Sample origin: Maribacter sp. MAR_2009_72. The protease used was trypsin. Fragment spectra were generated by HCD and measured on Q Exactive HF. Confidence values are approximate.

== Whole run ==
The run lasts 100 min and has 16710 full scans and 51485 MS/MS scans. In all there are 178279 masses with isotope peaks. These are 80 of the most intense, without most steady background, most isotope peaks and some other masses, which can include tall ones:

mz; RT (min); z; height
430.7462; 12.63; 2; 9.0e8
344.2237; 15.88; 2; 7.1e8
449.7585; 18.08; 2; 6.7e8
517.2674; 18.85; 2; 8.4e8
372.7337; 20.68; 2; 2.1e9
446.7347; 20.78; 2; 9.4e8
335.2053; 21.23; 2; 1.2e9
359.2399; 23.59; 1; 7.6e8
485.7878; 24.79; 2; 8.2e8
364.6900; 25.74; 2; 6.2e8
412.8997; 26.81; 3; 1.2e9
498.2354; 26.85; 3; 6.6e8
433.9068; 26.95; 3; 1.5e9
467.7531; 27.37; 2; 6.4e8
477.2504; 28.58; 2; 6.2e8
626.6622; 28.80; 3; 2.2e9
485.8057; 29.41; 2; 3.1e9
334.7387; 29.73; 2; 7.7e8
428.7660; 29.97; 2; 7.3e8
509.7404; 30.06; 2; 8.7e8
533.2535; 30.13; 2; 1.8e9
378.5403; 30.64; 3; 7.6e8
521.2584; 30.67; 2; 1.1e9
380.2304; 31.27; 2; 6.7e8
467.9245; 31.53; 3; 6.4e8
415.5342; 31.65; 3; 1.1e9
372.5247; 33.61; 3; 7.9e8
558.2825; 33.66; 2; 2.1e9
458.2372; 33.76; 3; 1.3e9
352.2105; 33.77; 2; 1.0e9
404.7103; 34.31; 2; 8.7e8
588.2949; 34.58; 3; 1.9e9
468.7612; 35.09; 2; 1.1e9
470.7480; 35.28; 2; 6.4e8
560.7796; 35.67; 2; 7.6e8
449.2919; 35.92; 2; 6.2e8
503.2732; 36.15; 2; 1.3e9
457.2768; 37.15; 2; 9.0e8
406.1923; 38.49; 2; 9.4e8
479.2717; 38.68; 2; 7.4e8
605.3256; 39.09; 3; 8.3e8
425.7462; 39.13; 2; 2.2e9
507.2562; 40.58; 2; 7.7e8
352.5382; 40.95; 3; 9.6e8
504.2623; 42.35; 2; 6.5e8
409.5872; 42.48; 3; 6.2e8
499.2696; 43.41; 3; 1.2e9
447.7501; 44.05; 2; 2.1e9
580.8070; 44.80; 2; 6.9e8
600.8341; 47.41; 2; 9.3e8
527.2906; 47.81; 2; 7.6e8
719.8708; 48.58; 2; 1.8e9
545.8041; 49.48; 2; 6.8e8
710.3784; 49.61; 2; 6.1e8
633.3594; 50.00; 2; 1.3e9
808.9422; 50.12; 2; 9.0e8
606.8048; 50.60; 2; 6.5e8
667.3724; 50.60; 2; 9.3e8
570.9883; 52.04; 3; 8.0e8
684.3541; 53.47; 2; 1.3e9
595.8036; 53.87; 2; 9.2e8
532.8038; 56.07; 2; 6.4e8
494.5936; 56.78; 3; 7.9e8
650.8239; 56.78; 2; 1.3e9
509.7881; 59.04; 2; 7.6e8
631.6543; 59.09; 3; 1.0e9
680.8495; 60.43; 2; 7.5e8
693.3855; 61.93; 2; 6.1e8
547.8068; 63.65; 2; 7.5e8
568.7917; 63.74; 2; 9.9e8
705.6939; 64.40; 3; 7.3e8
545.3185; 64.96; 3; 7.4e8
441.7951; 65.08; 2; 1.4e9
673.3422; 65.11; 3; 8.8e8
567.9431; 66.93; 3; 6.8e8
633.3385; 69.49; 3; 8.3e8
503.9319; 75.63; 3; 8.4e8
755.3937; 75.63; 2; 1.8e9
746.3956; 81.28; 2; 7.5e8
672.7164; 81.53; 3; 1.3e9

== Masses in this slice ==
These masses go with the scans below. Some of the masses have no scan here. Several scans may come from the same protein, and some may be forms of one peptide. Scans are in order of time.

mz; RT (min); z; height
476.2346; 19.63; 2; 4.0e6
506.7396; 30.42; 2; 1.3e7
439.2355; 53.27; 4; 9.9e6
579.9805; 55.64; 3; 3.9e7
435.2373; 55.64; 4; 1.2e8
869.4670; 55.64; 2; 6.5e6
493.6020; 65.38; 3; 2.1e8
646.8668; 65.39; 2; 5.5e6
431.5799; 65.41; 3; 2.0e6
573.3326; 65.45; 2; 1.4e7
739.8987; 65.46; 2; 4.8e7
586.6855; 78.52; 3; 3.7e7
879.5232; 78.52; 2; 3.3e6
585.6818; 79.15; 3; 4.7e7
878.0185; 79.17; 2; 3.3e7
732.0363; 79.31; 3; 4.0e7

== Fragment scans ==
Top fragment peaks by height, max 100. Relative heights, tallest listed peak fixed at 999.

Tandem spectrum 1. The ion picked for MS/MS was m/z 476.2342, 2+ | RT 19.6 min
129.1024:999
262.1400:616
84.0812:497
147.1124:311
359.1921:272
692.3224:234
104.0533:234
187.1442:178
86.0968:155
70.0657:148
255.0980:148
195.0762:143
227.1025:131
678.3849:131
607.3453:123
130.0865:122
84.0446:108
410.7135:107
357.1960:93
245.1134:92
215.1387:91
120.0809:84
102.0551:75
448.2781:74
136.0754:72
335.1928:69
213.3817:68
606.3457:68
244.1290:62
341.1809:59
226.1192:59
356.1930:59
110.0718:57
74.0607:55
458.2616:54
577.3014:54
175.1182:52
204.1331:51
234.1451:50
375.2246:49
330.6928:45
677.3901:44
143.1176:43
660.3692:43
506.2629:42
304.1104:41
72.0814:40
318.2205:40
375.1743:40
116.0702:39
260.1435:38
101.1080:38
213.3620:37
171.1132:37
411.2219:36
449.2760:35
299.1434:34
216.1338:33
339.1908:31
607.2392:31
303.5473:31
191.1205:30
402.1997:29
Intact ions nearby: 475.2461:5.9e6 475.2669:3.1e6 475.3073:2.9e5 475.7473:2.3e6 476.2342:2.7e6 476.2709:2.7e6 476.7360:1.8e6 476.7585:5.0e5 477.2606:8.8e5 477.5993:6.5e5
Marked peaks: 147.1124 = y(1), 262.1400 = y(2), 359.1921 = y(3), 506.2629 = y(4), 577.3014 = y(5), 692.3224 = y(6), 410.7135 = y(7)^2, 260.1435 = b(2), 375.1743 = b(3), 129.1024 = y(1)-H2O, 130.0865 = y(1)-NH3, 244.1290 = y(2)-H2O, 245.1134 = y(2)-NH3, 341.1809 = y(3)-H2O, 402.1997 = y(7)-NH3^2, 70.0657 = immonium P, 84.0812 = immonium K-NH3, 101.1080 = immonium K, 104.0533 = immonium M, 120.0809 = immonium F
Proposed peptide: MKDAFPDK (0.99)

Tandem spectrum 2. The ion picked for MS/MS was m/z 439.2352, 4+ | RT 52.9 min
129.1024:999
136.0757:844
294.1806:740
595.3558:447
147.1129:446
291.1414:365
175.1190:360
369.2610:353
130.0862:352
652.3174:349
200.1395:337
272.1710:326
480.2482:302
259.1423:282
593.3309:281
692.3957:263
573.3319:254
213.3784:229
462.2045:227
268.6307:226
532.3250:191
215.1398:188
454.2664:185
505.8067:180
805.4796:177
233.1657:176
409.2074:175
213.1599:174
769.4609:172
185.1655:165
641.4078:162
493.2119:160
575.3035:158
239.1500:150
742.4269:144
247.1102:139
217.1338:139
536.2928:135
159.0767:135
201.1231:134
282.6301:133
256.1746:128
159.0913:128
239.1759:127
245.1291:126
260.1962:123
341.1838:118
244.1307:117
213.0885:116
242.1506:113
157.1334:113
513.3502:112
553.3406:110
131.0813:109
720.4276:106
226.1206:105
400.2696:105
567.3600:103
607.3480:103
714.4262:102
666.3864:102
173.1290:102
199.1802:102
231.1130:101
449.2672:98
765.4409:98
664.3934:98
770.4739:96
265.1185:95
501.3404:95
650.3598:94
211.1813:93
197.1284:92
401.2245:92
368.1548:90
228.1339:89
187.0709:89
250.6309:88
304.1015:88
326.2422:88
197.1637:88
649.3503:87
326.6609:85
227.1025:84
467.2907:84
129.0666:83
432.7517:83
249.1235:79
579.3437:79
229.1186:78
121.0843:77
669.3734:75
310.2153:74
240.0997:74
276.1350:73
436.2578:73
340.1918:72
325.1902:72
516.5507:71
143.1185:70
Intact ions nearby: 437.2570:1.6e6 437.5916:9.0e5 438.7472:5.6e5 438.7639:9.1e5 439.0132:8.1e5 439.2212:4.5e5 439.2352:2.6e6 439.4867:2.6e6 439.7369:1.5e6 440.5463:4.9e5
Marked peaks: 147.1129 = y(1), 294.1806 = y(2), 409.2074 = y(3), 480.2482 = y(4), 593.3309 = y(5), 692.3957 = y(6), 805.4796 = y(7), 467.2907 = y(8)^2, 573.3319 = y(10)^2, 536.2928 = y(14)^3, 276.1350 = b(2), 462.2045 = b(4), 129.1024 = y(1)-H2O, 130.0862 = y(1)-NH3, 326.2422 = internal LVL, 341.1838 = internal PDK, 454.2664 = internal PDKL
Proposed peptide: M[Oxidation]KDAFPDKLVLADFK (0.99)

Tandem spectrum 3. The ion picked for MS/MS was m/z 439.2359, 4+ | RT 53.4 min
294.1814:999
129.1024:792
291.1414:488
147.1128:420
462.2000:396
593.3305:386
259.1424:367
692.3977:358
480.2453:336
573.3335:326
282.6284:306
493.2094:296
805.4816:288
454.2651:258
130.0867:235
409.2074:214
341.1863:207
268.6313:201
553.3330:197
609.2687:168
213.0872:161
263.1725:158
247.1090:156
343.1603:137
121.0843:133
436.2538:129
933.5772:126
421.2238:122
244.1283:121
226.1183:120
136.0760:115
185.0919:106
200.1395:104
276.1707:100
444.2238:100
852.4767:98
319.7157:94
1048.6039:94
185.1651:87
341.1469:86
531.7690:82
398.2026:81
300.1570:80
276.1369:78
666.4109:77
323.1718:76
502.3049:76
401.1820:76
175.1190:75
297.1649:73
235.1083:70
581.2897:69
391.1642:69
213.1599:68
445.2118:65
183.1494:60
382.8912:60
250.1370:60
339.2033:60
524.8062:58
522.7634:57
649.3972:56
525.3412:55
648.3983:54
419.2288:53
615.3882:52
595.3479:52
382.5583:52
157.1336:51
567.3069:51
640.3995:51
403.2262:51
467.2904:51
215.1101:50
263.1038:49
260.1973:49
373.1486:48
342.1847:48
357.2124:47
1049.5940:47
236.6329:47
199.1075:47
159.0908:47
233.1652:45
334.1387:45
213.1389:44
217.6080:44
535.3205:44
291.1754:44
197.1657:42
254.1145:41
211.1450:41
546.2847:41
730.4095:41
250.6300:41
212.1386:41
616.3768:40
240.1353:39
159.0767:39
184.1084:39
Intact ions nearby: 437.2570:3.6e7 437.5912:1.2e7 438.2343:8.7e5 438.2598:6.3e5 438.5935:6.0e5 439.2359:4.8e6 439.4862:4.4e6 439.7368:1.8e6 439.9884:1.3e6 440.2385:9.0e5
The same precursor as scan 2. Shared peaks include scan 2's y(2), y(3), y(4), y(5), y(6), y(7), y(8)^2 and y(10)^2.
Marked peaks: 147.1128 = y(1), 294.1814 = y(2), 409.2074 = y(3), 480.2453 = y(4), 593.3305 = y(5), 297.1649 = y(5)^2, 692.3977 = y(6), 805.4816 = y(7), 933.5772 = y(8), 467.2904 = y(8)^2, 1048.6039 = y(9), 524.8062 = y(9)^2, 573.3335 = y(10)^2, 382.5583 = y(10)^3, 276.1369 = b(2), 391.1642 = b(3), 462.2000 = b(4), 609.2687 = b(5), 531.7690 = b(9)^2, 129.1024 = y(1)-H2O, 130.0867 = y(1)-NH3, 276.1707 = y(2)-H2O, 212.1386 = b(2)-CH4SO, 373.1486 = b(3)-H2O, 398.2026 = b(4)-CH4SO, 522.7634 = b(9)-H2O^2, 300.1570 = internal LAD, 334.1387 = internal DAF, 357.2124 = internal DKL, 454.2651 = internal PDKL, 553.3330 = internal PDKLV, 382.8912 = y(10)^3 13C
Proposed peptide: M[Oxidation]KDAFPDKLVLADFK (0.99)

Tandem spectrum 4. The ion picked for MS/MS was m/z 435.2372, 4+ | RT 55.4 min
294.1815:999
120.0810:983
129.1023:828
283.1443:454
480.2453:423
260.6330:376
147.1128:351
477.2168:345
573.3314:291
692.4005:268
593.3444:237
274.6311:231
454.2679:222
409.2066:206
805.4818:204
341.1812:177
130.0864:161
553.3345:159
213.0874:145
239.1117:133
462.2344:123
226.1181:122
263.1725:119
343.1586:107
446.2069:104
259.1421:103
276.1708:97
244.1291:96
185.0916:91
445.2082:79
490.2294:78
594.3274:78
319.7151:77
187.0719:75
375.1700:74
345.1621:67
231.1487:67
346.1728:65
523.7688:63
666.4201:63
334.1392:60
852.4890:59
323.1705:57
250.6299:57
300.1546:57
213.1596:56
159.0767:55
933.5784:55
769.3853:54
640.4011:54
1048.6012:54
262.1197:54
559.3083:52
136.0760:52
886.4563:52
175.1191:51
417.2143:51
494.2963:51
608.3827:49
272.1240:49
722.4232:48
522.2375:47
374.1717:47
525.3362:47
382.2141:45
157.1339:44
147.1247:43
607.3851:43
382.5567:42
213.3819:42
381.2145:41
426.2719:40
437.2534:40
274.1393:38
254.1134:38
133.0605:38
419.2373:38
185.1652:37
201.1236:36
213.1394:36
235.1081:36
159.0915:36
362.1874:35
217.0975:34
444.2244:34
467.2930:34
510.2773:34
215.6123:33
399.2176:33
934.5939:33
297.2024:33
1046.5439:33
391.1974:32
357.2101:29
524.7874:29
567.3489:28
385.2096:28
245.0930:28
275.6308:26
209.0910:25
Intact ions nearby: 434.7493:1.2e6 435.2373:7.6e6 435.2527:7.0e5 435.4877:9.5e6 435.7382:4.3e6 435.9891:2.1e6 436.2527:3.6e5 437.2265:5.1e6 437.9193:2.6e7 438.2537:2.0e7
Against scan 2, the neutral mass is about 15.99 Da lighter. Recurring here: that scan's y(1), y(2), y(3), y(4), y(6), y(7), y(8)^2 and y(10)^2. Shifted by that mass: that scan's b(4) to 446.2069.
Marked peaks: 147.1128 = y(1), 294.1815 = y(2), 409.2066 = y(3), 480.2453 = y(4), 692.4005 = y(6), 805.4818 = y(7), 933.5784 = y(8), 467.2930 = y(8)^2, 1048.6012 = y(9), 573.3314 = y(10)^2, 382.5567 = y(10)^3, 375.1700 = b(3), 446.2069 = b(4), 523.7688 = b(9)^2, 129.1023 = y(1)-H2O, 130.0864 = y(1)-NH3, 276.1708 = y(2)-H2O, 391.1974 = y(3)-H2O, 462.2344 = y(4)-H2O, 300.1546 = internal LAD, 334.1392 = internal DAF, 341.1812 = internal PDK, 454.2679 = internal PDKL, 553.3345 = internal PDKLV, 666.4201 = internal PDKLVL, 120.0810 = immonium F
Proposed peptide: MKDAFPDKLVLADFK (0.99)

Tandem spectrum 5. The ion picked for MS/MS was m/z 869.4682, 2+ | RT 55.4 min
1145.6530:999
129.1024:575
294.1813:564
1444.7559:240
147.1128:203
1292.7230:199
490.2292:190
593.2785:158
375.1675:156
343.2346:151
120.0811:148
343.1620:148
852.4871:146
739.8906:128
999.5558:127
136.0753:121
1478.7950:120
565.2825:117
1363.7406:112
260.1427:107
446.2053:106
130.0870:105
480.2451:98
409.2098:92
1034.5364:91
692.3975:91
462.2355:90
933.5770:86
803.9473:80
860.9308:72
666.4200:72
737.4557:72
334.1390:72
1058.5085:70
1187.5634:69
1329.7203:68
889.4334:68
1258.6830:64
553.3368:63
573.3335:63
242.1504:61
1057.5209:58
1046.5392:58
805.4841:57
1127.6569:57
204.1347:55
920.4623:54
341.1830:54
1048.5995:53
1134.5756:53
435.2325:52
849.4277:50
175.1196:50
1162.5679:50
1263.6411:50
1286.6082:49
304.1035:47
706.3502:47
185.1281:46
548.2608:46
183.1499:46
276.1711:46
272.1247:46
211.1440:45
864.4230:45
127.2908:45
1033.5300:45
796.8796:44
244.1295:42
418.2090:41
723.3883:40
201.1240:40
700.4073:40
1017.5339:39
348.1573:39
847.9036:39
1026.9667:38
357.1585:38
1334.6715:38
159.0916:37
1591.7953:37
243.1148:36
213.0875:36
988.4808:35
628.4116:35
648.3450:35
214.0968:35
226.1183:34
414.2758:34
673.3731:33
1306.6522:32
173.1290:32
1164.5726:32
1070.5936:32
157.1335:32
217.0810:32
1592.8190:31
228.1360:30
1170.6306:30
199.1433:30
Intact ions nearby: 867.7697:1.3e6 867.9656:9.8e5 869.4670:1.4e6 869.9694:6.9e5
Same neutral mass as scan 4, at another charge and at about the same time. The peaks in common include scan 4's y(2), y(3), y(4), y(6), y(7), y(8), y(9) and y(10)^2.
Marked peaks: 147.1128 = y(1), 294.1813 = y(2), 409.2098 = y(3), 480.2451 = y(4), 692.3975 = y(6), 805.4841 = y(7), 933.5770 = y(8), 1048.5995 = y(9), 1145.6530 = y(10), 573.3335 = y(10)^2, 1292.7230 = y(11), 1363.7406 = y(12), 1478.7950 = y(13), 739.8906 = y(13)^2, 803.9473 = y(14)^2, 260.1427 = b(2), 375.1675 = b(3), 446.2053 = b(4), 593.2785 = b(5), 1046.5392 = b(9), 1258.6830 = b(11), 1329.7203 = b(12), 1444.7559 = b(13), 1591.7953 = b(14), 129.1024 = y(1)-H2O, 130.0870 = y(1)-NH3, 276.1711 = y(2)-H2O, 462.2355 = y(4)-H2O, 1127.6569 = y(10)-H2O, 673.3731 = y(12)-H2O^2, 243.1148 = b(2)-NH3, 357.1585 = b(3)-H2O, 418.2090 = a(4), 565.2825 = a(5), 157.1335 = internal LA-CO, 185.1281 = internal LA, 213.0875 = internal PD, 244.1295 = internal KD, 334.1390 = internal DAF, 341.1830 = internal PDK, 553.3368 = internal PDKLV, 666.4200 = internal PDKLVL, 120.0811 = immonium F
Proposed peptide: MKDAFPDKLVLADFK (0.99)

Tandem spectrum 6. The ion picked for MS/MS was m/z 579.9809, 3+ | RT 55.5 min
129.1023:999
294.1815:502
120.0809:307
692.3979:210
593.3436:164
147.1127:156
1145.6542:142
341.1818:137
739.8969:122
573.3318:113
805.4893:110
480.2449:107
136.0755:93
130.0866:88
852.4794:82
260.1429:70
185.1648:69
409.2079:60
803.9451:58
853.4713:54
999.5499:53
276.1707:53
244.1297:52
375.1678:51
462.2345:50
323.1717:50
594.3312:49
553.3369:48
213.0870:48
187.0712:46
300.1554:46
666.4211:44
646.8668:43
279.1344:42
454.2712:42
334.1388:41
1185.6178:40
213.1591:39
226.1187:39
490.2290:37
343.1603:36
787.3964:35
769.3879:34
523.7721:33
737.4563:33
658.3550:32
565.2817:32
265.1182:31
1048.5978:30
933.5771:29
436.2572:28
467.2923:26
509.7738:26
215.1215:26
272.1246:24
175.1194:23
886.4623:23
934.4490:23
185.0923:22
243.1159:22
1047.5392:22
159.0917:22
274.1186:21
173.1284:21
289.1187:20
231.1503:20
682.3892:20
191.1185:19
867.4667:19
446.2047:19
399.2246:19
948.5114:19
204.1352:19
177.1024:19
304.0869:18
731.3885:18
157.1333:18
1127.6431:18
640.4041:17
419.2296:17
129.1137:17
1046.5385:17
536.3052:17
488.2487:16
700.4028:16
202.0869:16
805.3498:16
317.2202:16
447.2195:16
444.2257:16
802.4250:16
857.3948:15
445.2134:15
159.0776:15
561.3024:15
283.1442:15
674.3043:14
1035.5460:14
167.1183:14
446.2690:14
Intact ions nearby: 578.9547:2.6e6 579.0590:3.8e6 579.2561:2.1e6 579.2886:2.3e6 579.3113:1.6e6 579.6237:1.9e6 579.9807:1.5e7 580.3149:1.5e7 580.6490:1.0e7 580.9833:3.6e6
Same neutral mass as scan 5, in a different charge state and at about the same time. The peaks in common include scan 5's y(6), y(7), y(8), y(9), y(10), y(10)^2, y(13)^2 and y(14)^2.
Marked peaks: 147.1127 = y(1), 294.1815 = y(2), 409.2079 = y(3), 480.2449 = y(4), 692.3979 = y(6), 805.4893 = y(7), 933.5771 = y(8), 467.2923 = y(8)^2, 1048.5978 = y(9), 1145.6542 = y(10), 573.3318 = y(10)^2, 646.8668 = y(11)^2, 682.3892 = y(12)^2, 739.8969 = y(13)^2, 803.9451 = y(14)^2, 260.1429 = b(2), 375.1678 = b(3), 446.2047 = b(4), 805.3498 = b(7), 1046.5385 = b(9), 523.7721 = b(9)^2, 129.1023 = y(1)-H2O, 130.0866 = y(1)-NH3, 276.1707 = y(2)-H2O, 462.2345 = y(4)-H2O, 1127.6431 = y(10)-H2O, 731.3885 = y(13)-NH3^2, 243.1159 = b(2)-NH3, 159.0776 = internal DA-CO, 185.0923 = internal PD-CO, 185.1648 = internal LV-CO, 187.0712 = internal DA, 213.0870 = internal PD, 213.1591 = internal LV, 244.1297 = internal KD, 300.1554 = internal LAD, 334.1388 = internal DAF, 341.1818 = internal PDK, 399.2246 = internal VLAD, 488.2487 = internal FPDK, 553.3369 = internal PDKLV, 666.4211 = internal PDKLVL, 120.0809 = immonium F, 1047.5392 = b(9) 13C
Proposed peptide: MKDAFPDKLVLADFK (0.99)

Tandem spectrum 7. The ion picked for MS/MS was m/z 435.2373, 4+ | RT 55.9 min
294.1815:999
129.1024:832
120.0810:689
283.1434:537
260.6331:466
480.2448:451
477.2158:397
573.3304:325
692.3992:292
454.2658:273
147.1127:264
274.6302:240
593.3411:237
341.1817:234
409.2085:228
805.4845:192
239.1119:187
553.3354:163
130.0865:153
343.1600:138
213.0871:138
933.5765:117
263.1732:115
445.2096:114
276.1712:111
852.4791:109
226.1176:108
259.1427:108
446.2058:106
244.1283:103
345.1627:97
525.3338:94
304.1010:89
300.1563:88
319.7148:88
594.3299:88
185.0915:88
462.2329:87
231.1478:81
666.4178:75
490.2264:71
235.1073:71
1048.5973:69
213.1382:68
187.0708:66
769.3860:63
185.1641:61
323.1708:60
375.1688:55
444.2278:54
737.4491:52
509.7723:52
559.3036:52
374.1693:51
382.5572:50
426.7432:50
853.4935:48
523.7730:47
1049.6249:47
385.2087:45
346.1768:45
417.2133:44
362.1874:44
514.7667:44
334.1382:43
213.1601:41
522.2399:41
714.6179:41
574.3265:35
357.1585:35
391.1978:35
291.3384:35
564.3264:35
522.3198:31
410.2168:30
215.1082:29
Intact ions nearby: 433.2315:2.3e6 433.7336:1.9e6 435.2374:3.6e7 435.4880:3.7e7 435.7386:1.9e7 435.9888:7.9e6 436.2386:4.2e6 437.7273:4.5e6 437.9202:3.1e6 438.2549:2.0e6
Same precursor as scan 4. The peaks in common include that scan's y(3), y(4), y(6), y(7), y(8), y(9), y(10)^2 and y(10)^3.
Marked peaks: 147.1127 = y(1), 294.1815 = y(2), 409.2085 = y(3), 480.2448 = y(4), 692.3992 = y(6), 805.4845 = y(7), 933.5765 = y(8), 1048.5973 = y(9), 573.3304 = y(10)^2, 382.5572 = y(10)^3, 375.1688 = b(3), 446.2058 = b(4), 523.7730 = b(9)^2, 129.1024 = y(1)-H2O, 130.0865 = y(1)-NH3, 276.1712 = y(2)-H2O, 391.1978 = y(3)-H2O, 462.2329 = y(4)-H2O, 564.3264 = y(10)-H2O^2, 357.1585 = b(3)-H2O, 514.7667 = b(9)-H2O^2, 185.0915 = internal PD-CO, 185.1641 = internal LV-CO, 187.0708 = internal DA, 213.0871 = internal PD, 213.1601 = internal LV, 244.1283 = internal KD, 300.1563 = internal LAD, 334.1382 = internal DAF, 341.1817 = internal PDK, 454.2658 = internal PDKL, 553.3354 = internal PDKLV, 666.4178 = internal PDKLVL, 120.0810 = immonium F
Proposed peptide: MKDAFPDKLVLADFK (0.99)

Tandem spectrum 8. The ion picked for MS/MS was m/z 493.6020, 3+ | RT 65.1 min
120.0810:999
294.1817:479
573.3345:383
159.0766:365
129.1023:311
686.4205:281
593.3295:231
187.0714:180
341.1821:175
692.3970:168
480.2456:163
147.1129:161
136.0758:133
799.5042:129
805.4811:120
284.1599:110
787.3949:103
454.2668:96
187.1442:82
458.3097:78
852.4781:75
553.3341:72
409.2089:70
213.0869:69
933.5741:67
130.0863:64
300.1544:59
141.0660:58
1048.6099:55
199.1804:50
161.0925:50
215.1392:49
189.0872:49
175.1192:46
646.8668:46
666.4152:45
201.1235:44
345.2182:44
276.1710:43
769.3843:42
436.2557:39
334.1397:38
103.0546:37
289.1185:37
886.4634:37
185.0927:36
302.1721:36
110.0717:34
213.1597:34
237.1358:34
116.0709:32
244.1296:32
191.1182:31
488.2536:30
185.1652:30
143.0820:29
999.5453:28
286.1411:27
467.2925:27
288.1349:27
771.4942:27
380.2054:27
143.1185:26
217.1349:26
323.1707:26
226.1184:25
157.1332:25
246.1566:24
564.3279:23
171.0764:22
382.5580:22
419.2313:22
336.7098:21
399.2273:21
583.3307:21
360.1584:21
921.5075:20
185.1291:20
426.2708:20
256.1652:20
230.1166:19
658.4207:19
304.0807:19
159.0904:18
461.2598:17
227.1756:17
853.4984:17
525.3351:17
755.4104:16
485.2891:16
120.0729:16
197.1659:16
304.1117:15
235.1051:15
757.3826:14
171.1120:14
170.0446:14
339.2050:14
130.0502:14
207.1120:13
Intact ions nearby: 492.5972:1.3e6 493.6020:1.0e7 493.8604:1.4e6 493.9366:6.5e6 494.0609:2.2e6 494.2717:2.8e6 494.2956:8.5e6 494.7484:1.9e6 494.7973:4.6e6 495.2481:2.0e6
Relative to scan 4, the neutral mass is about 259.14 Da lighter. Recurring here: that scan's y(4), y(6), y(7), y(8), y(8)^2, y(9), y(10)^2 and y(10)^3. Shifted by that mass: scan 4's b(4) to 187.0714 (b(2) here).
Marked peaks: 147.1129 = y(1), 294.1817 = y(2), 409.2089 = y(3), 480.2456 = y(4), 593.3295 = y(5), 692.3970 = y(6), 805.4811 = y(7), 933.5741 = y(8), 467.2925 = y(8)^2, 1048.6099 = y(9), 573.3345 = y(10)^2, 382.5580 = y(10)^3, 646.8668 = y(11)^2, 187.0714 = b(2), 334.1397 = b(3), 787.3949 = b(7), 886.4634 = b(8), 999.5453 = b(9), 129.1023 = y(1)-H2O, 130.0863 = y(1)-NH3, 276.1710 = y(2)-H2O, 564.3279 = y(10)-H2O^2, 769.3843 = b(7)-H2O, 159.0766 = a(2), 157.1332 = internal LA-CO, 185.0927 = internal PD-CO, 185.1291 = internal LA, 185.1652 = internal LV-CO, 213.0869 = internal PD, 213.1597 = internal LV, 244.1296 = internal DK, 300.1544 = internal LAD, 341.1821 = internal PDK, 360.1584 = internal FPD, 399.2273 = internal VLAD, 454.2668 = internal PDKL, 488.2536 = internal FPDK, 553.3341 = internal PDKLV, 666.4152 = internal PDKLVL, 120.0810 = immonium F
Proposed peptide: DAFPDKLVLADFK (0.99)
Another precursor seems to contribute: STILDLVAR [z=2] - 175.1192 = y(1), 189.0872 = b(2), 246.1566 = y(2), 302.1721 = b(3), 458.3097 = y(4), 686.4205 = y(6), 799.5042 = y(7)

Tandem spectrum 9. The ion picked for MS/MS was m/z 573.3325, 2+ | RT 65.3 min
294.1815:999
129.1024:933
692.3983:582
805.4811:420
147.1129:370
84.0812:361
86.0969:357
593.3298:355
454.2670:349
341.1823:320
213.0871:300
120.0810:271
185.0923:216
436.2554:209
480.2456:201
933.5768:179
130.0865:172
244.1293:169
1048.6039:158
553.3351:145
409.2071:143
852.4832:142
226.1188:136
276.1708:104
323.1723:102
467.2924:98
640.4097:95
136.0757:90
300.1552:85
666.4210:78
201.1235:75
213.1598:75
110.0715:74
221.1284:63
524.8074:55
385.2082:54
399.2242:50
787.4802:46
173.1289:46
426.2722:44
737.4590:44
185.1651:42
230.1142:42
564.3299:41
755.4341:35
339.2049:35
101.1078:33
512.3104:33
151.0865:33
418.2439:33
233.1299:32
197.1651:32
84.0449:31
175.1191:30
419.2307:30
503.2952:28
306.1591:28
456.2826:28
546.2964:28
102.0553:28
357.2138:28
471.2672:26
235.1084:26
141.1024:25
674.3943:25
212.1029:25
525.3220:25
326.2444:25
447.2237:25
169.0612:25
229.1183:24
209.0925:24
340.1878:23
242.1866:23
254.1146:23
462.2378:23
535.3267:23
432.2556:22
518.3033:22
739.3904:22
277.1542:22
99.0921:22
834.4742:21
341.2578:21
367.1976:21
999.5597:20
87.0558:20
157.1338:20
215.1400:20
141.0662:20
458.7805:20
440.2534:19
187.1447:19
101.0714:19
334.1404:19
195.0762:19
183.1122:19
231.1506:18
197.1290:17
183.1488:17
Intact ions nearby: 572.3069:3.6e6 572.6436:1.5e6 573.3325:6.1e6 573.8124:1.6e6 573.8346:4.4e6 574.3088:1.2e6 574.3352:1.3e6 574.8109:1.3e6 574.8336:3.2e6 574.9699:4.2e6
Compared with scan 8, this peptide measures about 333.13 Da lighter. Recurring here: scan 8's y(3), y(4), y(5), y(6), y(7), y(8), y(8)^2 and y(9). Moved by the same mass: scan 8's b(7) to 454.2670 (b(4) here), b(8) to 553.3351 (b(5) here), b(9) to 666.4210 (b(6) here).
Marked peaks: 147.1129 = y(1), 294.1815 = y(2), 409.2071 = y(3), 480.2456 = y(4), 593.3298 = y(5), 692.3983 = y(6), 805.4811 = y(7), 933.5768 = y(8), 467.2924 = y(8)^2, 1048.6039 = y(9), 524.8074 = y(9)^2, 213.0871 = b(2), 341.1823 = b(3), 454.2670 = b(4), 553.3351 = b(5), 666.4210 = b(6), 737.4590 = b(7), 852.4832 = b(8), 999.5597 = b(9), 129.1024 = y(1)-H2O, 130.0865 = y(1)-NH3, 276.1708 = y(2)-H2O, 277.1542 = y(2)-NH3, 462.2378 = y(4)-H2O, 674.3943 = y(6)-H2O, 458.7805 = y(8)-NH3^2, 195.0762 = b(2)-H2O, 323.1723 = b(3)-H2O, 436.2554 = b(4)-H2O, 535.3267 = b(5)-H2O, 834.4742 = b(8)-H2O, 185.0923 = a(2), 426.2722 = a(4), 564.3299 = precursor-H2O^2, 185.1651 = internal LV-CO, 213.1598 = internal LV, 242.1866 = internal KL, 244.1293 = internal DK, 300.1552 = internal LAD, 326.2444 = internal LVL, 334.1404 = internal ADF, 341.2578 = internal KLV, 357.2138 = internal DKL, 399.2242 = internal VLAD, 447.2237 = internal LADF, 456.2826 = internal DKLV, 84.0812 = immonium K-NH3, 86.0969 = immonium L/I, 101.1078 = immonium K, 120.0810 = immonium F
Proposed peptide: PDKLVLADFK (0.99)

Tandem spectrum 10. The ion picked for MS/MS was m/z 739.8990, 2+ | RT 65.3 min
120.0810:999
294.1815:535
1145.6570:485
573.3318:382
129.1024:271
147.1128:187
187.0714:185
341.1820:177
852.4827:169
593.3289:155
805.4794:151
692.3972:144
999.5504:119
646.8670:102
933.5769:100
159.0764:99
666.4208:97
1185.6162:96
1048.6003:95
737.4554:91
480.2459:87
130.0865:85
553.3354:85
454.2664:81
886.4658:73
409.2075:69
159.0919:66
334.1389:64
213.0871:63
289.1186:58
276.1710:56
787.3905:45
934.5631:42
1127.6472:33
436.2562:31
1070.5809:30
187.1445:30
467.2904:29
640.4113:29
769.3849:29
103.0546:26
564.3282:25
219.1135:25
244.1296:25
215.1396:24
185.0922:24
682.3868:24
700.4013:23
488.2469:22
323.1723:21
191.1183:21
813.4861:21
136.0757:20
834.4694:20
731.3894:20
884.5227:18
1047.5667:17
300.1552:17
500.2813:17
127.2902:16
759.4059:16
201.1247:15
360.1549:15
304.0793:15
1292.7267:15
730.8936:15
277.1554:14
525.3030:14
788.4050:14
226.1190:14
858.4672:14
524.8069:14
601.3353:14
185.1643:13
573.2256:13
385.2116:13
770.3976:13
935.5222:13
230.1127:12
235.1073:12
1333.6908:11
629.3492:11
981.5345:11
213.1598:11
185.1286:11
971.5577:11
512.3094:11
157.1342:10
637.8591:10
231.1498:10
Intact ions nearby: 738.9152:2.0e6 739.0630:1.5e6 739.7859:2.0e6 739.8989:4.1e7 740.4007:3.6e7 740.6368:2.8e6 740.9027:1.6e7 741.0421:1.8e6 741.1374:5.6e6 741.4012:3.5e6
The same neutral mass as scan 8, in a different charge state and at about the same time. Shared peaks include that scan's y(5), y(6), y(7), y(8), y(8)^2, y(9), y(10)^2 and y(11)^2.
Marked peaks: 147.1128 = y(1), 294.1815 = y(2), 409.2075 = y(3), 480.2459 = y(4), 593.3289 = y(5), 692.3972 = y(6), 805.4794 = y(7), 933.5769 = y(8), 467.2904 = y(8)^2, 1048.6003 = y(9), 524.8069 = y(9)^2, 1145.6570 = y(10), 573.3318 = y(10)^2, 1292.7267 = y(11), 646.8670 = y(11)^2, 682.3868 = y(12)^2, 187.0714 = b(2), 334.1389 = b(3), 886.4658 = b(8), 999.5504 = b(9), 500.2813 = b(9)^2, 1070.5809 = b(10), 1185.6162 = b(11), 129.1024 = y(1)-H2O, 130.0865 = y(1)-NH3, 276.1710 = y(2)-H2O, 277.1554 = y(2)-NH3, 1127.6472 = y(10)-H2O, 564.3282 = y(10)-H2O^2, 637.8591 = y(11)-H2O^2, 769.3849 = b(7)-H2O, 981.5345 = b(9)-H2O, 159.0764 = a(2), 858.4672 = a(8), 971.5577 = a(9), 730.8936 = precursor-H2O^2, 731.3894 = precursor-NH3^2, 157.1342 = internal LA-CO, 185.0922 = internal PD-CO, 185.1286 = internal LA, 185.1643 = internal LV-CO, 191.1183 = internal AF-CO, 213.0871 = internal PD, 213.1598 = internal LV, 219.1135 = internal AF, 244.1296 = internal DK, 300.1552 = internal LAD, 341.1820 = internal PDK, 360.1549 = internal FPD, 454.2664 = internal PDKL, 488.2469 = internal FPDK, 553.3354 = internal PDKLV, 666.4208 = internal PDKLVL, 120.0810 = immonium F
Proposed peptide: DAFPDKLVLADFK (0.99)

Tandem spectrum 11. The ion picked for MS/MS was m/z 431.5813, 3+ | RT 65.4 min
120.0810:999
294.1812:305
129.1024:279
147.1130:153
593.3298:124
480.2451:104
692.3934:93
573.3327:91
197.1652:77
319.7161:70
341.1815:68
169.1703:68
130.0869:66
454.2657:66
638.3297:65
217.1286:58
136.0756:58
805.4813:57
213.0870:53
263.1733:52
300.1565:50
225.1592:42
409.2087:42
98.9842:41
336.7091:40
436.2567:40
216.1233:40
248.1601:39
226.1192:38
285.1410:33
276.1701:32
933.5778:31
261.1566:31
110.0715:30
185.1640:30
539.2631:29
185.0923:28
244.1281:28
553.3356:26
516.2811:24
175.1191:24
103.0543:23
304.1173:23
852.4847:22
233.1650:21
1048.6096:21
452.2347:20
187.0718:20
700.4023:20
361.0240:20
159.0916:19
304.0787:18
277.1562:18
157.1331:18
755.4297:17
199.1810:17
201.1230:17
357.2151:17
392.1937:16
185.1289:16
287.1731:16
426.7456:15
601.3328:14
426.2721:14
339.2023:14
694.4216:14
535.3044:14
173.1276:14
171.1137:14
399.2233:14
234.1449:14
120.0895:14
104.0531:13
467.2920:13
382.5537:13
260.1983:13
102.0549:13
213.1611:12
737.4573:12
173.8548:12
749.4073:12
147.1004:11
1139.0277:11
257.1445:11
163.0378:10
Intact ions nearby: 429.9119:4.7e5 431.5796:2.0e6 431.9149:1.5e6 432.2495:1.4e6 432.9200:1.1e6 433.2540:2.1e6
Compared with scan 9, this peptide measures about 147.07 Da heavier. The peaks in common include scan 9's y(3), y(4), y(5), y(6), y(7), y(8), y(8)^2 and y(9). Moved by the same mass: that scan's b(4) to 601.3328 (b(5) here), b(5) to 700.4023 (b(6) here).
Marked peaks: 147.1130 = y(1), 294.1812 = y(2), 409.2087 = y(3), 480.2451 = y(4), 593.3298 = y(5), 692.3934 = y(6), 805.4813 = y(7), 933.5778 = y(8), 467.2920 = y(8)^2, 1048.6096 = y(9), 573.3327 = y(10)^2, 601.3328 = b(5), 700.4023 = b(6), 129.1024 = y(1)-H2O, 130.0869 = y(1)-NH3, 276.1701 = y(2)-H2O, 277.1562 = y(2)-NH3, 157.1331 = internal LA-CO, 185.0923 = internal PD-CO, 185.1289 = internal LA, 185.1640 = internal LV-CO, 187.0718 = internal AD, 213.0870 = internal PD, 213.1611 = internal LV, 244.1281 = internal DK, 300.1565 = internal LAD, 341.1815 = internal PDK, 357.2151 = internal DKL, 399.2233 = internal VLAD, 454.2657 = internal PDKL, 553.3356 = internal PDKLV, 120.0810 = immonium F
Proposed peptide: FPDKLVLADFK (0.99)

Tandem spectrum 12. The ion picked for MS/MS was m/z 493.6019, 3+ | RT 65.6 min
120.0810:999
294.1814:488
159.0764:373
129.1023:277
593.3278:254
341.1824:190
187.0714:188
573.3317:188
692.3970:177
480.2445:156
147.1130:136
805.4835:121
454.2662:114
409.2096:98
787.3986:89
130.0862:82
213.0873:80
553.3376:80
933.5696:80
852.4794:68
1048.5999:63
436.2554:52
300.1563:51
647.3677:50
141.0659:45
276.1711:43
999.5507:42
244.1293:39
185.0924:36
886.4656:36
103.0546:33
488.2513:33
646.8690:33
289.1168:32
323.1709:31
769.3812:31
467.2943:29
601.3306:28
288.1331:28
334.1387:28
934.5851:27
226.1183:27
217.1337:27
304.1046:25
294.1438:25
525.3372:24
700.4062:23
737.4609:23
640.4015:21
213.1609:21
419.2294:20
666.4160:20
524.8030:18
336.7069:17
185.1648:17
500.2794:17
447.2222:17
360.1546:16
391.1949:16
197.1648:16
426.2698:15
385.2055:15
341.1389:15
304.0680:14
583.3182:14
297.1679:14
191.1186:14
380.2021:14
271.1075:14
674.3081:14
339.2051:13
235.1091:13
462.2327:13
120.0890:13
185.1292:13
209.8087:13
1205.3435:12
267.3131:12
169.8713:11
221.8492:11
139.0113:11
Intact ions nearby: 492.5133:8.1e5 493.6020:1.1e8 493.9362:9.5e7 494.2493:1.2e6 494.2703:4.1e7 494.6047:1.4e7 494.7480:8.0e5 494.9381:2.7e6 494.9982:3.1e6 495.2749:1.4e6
The same precursor as scan 8. Recurring here: scan 8's y(5), y(6), y(7), y(8), y(8)^2, y(9), y(10)^2 and y(11)^2.
Marked peaks: 147.1130 = y(1), 294.1814 = y(2), 409.2096 = y(3), 480.2445 = y(4), 593.3278 = y(5), 297.1679 = y(5)^2, 692.3970 = y(6), 805.4835 = y(7), 933.5696 = y(8), 467.2943 = y(8)^2, 1048.5999 = y(9), 524.8030 = y(9)^2, 573.3317 = y(10)^2, 646.8690 = y(11)^2, 187.0714 = b(2), 334.1387 = b(3), 674.3081 = b(6), 787.3986 = b(7), 886.4656 = b(8), 999.5507 = b(9), 500.2794 = b(9)^2, 129.1023 = y(1)-H2O, 130.0862 = y(1)-NH3, 276.1711 = y(2)-H2O, 391.1949 = y(3)-H2O, 462.2327 = y(4)-H2O, 769.3812 = b(7)-H2O, 159.0764 = a(2), 185.0924 = internal PD-CO, 185.1292 = internal LA, 185.1648 = internal LV-CO, 213.0873 = internal PD, 213.1609 = internal LV, 244.1293 = internal DK, 300.1563 = internal LAD, 341.1824 = internal PDK, 360.1546 = internal FPD, 447.2222 = internal LADF, 454.2662 = internal PDKL, 488.2513 = internal FPDK, 553.3376 = internal PDKLV, 666.4160 = internal PDKLVL, 120.0810 = immonium F, 647.3677 = y(11)^2 13C
Proposed peptide: DAFPDKLVLADFK (0.99)

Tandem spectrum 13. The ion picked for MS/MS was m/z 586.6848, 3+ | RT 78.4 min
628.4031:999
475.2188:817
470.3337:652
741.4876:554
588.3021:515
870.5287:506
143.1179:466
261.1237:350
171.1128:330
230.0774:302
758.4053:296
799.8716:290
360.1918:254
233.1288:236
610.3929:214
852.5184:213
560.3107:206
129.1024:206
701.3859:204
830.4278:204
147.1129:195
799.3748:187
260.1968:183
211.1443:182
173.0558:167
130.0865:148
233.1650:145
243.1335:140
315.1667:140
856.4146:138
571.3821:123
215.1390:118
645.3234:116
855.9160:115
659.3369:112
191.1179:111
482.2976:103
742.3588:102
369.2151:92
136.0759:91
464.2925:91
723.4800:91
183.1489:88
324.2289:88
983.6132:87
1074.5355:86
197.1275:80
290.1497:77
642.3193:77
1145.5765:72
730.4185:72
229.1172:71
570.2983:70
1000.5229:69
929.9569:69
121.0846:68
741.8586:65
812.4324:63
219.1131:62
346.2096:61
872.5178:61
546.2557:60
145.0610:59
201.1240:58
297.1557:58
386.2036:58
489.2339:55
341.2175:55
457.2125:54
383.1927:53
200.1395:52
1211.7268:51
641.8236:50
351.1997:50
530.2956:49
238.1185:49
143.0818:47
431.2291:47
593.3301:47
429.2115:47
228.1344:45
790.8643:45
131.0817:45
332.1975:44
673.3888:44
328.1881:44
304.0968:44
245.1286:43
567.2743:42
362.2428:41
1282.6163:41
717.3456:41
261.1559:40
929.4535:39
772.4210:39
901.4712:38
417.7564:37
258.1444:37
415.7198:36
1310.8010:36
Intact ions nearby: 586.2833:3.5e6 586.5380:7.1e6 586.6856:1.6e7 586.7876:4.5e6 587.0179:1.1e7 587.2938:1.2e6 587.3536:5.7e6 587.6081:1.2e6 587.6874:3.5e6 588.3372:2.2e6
Marked peaks: 147.1129 = y(1), 260.1968 = y(2), 470.3337 = y(4), 571.3821 = y(5), 628.4031 = y(6), 741.4876 = y(7), 870.5287 = y(8), 983.6132 = y(9), 1211.7268 = y(11), 171.1128 = b(2), 431.2291 = b(4), 659.3369 = b(6), 772.4210 = b(7), 129.1024 = y(1)-H2O, 130.0865 = y(1)-NH3, 610.3929 = y(6)-H2O, 723.4800 = y(7)-H2O, 362.2428 = y(7)-H2O^2, 852.5184 = y(8)-H2O, 143.1179 = a(2), 324.2289 = internal PLI, 369.2151 = internal LGTP, 489.2339 = internal PYID, 136.0759 = immonium Y
Proposed peptide: VAPYIDIIELGTPLIK via the M+3 peak (0.99)

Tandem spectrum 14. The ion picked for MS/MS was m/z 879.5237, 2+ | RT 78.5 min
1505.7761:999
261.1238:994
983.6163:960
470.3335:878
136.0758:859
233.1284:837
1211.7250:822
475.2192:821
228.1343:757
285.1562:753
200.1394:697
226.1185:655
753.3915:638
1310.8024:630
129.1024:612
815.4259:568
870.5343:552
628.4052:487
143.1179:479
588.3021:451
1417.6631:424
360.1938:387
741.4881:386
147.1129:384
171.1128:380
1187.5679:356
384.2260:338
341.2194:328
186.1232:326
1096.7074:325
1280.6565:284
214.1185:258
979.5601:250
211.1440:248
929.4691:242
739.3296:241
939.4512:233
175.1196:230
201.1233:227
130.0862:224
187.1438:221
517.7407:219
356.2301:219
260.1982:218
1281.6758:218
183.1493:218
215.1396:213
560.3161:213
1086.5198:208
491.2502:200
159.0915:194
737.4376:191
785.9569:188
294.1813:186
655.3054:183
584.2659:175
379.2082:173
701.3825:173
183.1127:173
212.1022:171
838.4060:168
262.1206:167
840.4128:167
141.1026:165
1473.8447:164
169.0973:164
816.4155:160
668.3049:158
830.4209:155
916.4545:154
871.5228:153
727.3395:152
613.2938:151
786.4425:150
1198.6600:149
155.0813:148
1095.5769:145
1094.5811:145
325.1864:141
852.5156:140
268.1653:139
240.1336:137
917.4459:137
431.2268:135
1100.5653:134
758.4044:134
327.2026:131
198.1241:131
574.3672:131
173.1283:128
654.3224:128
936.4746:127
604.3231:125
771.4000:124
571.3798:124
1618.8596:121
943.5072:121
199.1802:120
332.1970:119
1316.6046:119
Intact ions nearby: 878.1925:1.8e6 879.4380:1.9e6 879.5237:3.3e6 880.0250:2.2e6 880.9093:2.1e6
Marked peaks: 147.1129 = y(1), 260.1982 = y(2), 470.3335 = y(4), 571.3798 = y(5), 628.4052 = y(6), 741.4881 = y(7), 870.5343 = y(8), 983.6163 = y(9), 1096.7074 = y(10), 1211.7250 = y(11), 171.1128 = b(2), 268.1653 = b(3), 431.2268 = b(4), 129.1024 = y(1)-H2O, 130.0862 = y(1)-NH3, 852.5156 = y(8)-H2O, 143.1179 = a(2), 136.0758 = immonium Y
Proposed peptide: VAPYIDIIELGTPLIK via the M+3 peak (0.99)

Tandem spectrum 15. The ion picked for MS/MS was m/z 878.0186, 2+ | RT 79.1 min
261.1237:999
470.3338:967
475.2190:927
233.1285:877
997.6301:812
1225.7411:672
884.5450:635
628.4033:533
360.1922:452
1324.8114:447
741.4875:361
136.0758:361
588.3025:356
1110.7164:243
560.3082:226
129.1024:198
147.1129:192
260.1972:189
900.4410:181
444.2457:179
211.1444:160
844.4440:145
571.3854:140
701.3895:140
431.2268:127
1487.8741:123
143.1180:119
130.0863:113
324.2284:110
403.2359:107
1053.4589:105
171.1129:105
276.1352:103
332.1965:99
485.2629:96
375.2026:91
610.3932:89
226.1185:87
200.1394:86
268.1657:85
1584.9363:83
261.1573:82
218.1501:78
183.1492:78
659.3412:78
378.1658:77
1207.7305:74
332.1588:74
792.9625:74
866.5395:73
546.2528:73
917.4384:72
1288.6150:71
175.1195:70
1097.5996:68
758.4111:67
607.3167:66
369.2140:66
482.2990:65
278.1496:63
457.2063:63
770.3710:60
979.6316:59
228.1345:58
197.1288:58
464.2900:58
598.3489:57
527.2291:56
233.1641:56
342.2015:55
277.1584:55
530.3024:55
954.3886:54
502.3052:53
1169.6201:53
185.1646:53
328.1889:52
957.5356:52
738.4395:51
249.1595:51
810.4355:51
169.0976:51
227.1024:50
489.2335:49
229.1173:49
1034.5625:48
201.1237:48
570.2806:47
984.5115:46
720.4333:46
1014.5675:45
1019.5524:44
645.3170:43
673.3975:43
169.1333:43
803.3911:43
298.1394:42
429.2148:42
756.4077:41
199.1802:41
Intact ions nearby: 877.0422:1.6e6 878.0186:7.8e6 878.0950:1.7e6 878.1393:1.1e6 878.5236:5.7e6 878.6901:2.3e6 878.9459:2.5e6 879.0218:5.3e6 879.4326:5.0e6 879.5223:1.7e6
Marked peaks: 147.1129 = y(1), 260.1972 = y(2), 470.3338 = y(4), 571.3854 = y(5), 628.4033 = y(6), 741.4875 = y(7), 1324.8114 = y(12), 1487.8741 = y(13), 1584.9363 = y(14), 792.9625 = y(14)^2, 171.1129 = b(2), 268.1657 = b(3), 431.2268 = b(4), 659.3412 = b(6), 129.1024 = y(1)-H2O, 130.0863 = y(1)-NH3, 610.3932 = y(6)-H2O, 143.1180 = a(2), 403.2359 = a(4), 324.2284 = internal PLI, 332.1588 = internal APY, 342.2015 = internal IDI, 369.2140 = internal LGTP, 489.2335 = internal PYID, 136.0758 = immonium Y
Proposed peptide: VAPYIDIIELGTPLIK (0.99)

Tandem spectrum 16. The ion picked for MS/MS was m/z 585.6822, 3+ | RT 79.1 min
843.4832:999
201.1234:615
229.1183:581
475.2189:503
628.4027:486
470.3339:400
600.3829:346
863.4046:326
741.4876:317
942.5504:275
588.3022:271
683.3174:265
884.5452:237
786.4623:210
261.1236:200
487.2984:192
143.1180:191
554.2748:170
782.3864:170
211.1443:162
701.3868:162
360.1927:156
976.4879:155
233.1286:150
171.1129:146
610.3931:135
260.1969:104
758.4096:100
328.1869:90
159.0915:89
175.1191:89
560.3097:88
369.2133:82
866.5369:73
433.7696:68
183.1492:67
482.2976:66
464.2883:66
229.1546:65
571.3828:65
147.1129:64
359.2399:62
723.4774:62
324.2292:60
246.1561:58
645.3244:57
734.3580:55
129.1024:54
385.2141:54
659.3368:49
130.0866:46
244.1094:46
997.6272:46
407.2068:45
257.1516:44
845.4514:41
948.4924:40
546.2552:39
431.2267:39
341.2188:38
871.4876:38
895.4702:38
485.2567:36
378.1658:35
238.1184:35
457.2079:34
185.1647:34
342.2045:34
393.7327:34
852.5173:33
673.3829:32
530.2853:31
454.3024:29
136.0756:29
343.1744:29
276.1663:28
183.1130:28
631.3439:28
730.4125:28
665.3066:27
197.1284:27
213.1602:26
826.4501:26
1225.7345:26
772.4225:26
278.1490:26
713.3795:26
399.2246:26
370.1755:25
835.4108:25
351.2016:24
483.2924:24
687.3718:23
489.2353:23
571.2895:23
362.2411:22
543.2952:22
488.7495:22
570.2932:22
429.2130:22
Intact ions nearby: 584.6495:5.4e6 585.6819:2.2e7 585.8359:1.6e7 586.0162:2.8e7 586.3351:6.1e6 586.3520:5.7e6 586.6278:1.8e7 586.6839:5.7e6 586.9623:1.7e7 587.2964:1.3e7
Same neutral mass as scan 15, at another charge and at about the same time. Recurring here: scan 15's b(4), b(6), y(1), y(2), y(4), y(5), y(6) and y(7).
Marked peaks: 147.1129 = y(1), 260.1969 = y(2), 470.3339 = y(4), 571.3828 = y(5), 628.4027 = y(6), 741.4876 = y(7), 171.1129 = b(2), 431.2267 = b(4), 659.3368 = b(6), 772.4225 = b(7), 129.1024 = y(1)-H2O, 130.0866 = y(1)-NH3, 610.3931 = y(6)-H2O, 723.4774 = y(7)-H2O, 362.2411 = y(7)-H2O^2, 852.5173 = y(8)-H2O, 143.1180 = a(2), 631.3439 = a(6), 324.2292 = internal PLI, 342.2045 = internal IDI, 369.2133 = internal LGTP, 489.2353 = internal PYID, 136.0756 = immonium Y
Proposed peptide: VAPYIDIIELGTPLIK (0.99)
Another precursor seems to contribute: ERPFFGELVEFMTR [z=3] - 175.1191 = y(1), 276.1663 = y(2), 407.2068 = y(3), 554.2748 = y(4), 683.3174 = y(5), 734.3580 = b(6), 782.3864 = y(6), 863.4046 = b(7), 895.4702 = y(7), 976.4879 = b(8)

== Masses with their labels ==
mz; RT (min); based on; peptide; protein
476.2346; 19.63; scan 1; MKDAFPDK; 3-hexulose-6-phosphate synthase (A0ABY0UBX5)
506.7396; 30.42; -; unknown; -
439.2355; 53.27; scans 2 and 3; M[Oxidation]KDAFPDKLVLADFK; 3-hexulose-6-phosphate synthase (A0ABY0UBX5)
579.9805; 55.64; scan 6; MKDAFPDKLVLADFK; 3-hexulose-6-phosphate synthase (A0ABY0UBX5)
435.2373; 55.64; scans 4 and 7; MKDAFPDKLVLADFK; 3-hexulose-6-phosphate synthase (A0ABY0UBX5)
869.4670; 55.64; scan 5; MKDAFPDKLVLADFK; 3-hexulose-6-phosphate synthase (A0ABY0UBX5)
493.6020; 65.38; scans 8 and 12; DAFPDKLVLADFK; 3-hexulose-6-phosphate synthase (A0ABY0UBX5)
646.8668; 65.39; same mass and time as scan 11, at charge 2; FPDKLVLADFK; 3-hexulose-6-phosphate synthase (A0ABY0UBX5)
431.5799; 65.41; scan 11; FPDKLVLADFK; 3-hexulose-6-phosphate synthase (A0ABY0UBX5)
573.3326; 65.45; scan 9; PDKLVLADFK; 3-hexulose-6-phosphate synthase (A0ABY0UBX5)
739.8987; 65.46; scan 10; DAFPDKLVLADFK; 3-hexulose-6-phosphate synthase (A0ABY0UBX5)
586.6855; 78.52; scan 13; VAPYIDIIELGTPLIK via the M+3 peak; 3-hexulose-6-phosphate synthase (A0ABY0UBX5)
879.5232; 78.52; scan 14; VAPYIDIIELGTPLIK via the M+3 peak; 3-hexulose-6-phosphate synthase (A0ABY0UBX5)
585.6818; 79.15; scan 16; VAPYIDIIELGTPLIK; 3-hexulose-6-phosphate synthase (A0ABY0UBX5)
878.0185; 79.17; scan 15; VAPYIDIIELGTPLIK; 3-hexulose-6-phosphate synthase (A0ABY0UBX5)
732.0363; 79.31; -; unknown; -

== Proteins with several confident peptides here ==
- Scans 1, 2, 3, 4, 5, 6, 7, 8, 9, 10, 11, 12, 13, 14, 15 and 16: 6 peptides of 3-hexulose-6-phosphate synthase (SAMN05192545_1345, A0ABY0UBX5, Maribacter dokdonensis). These scans cover residues 23-38 and 48-62 of its 209 residues.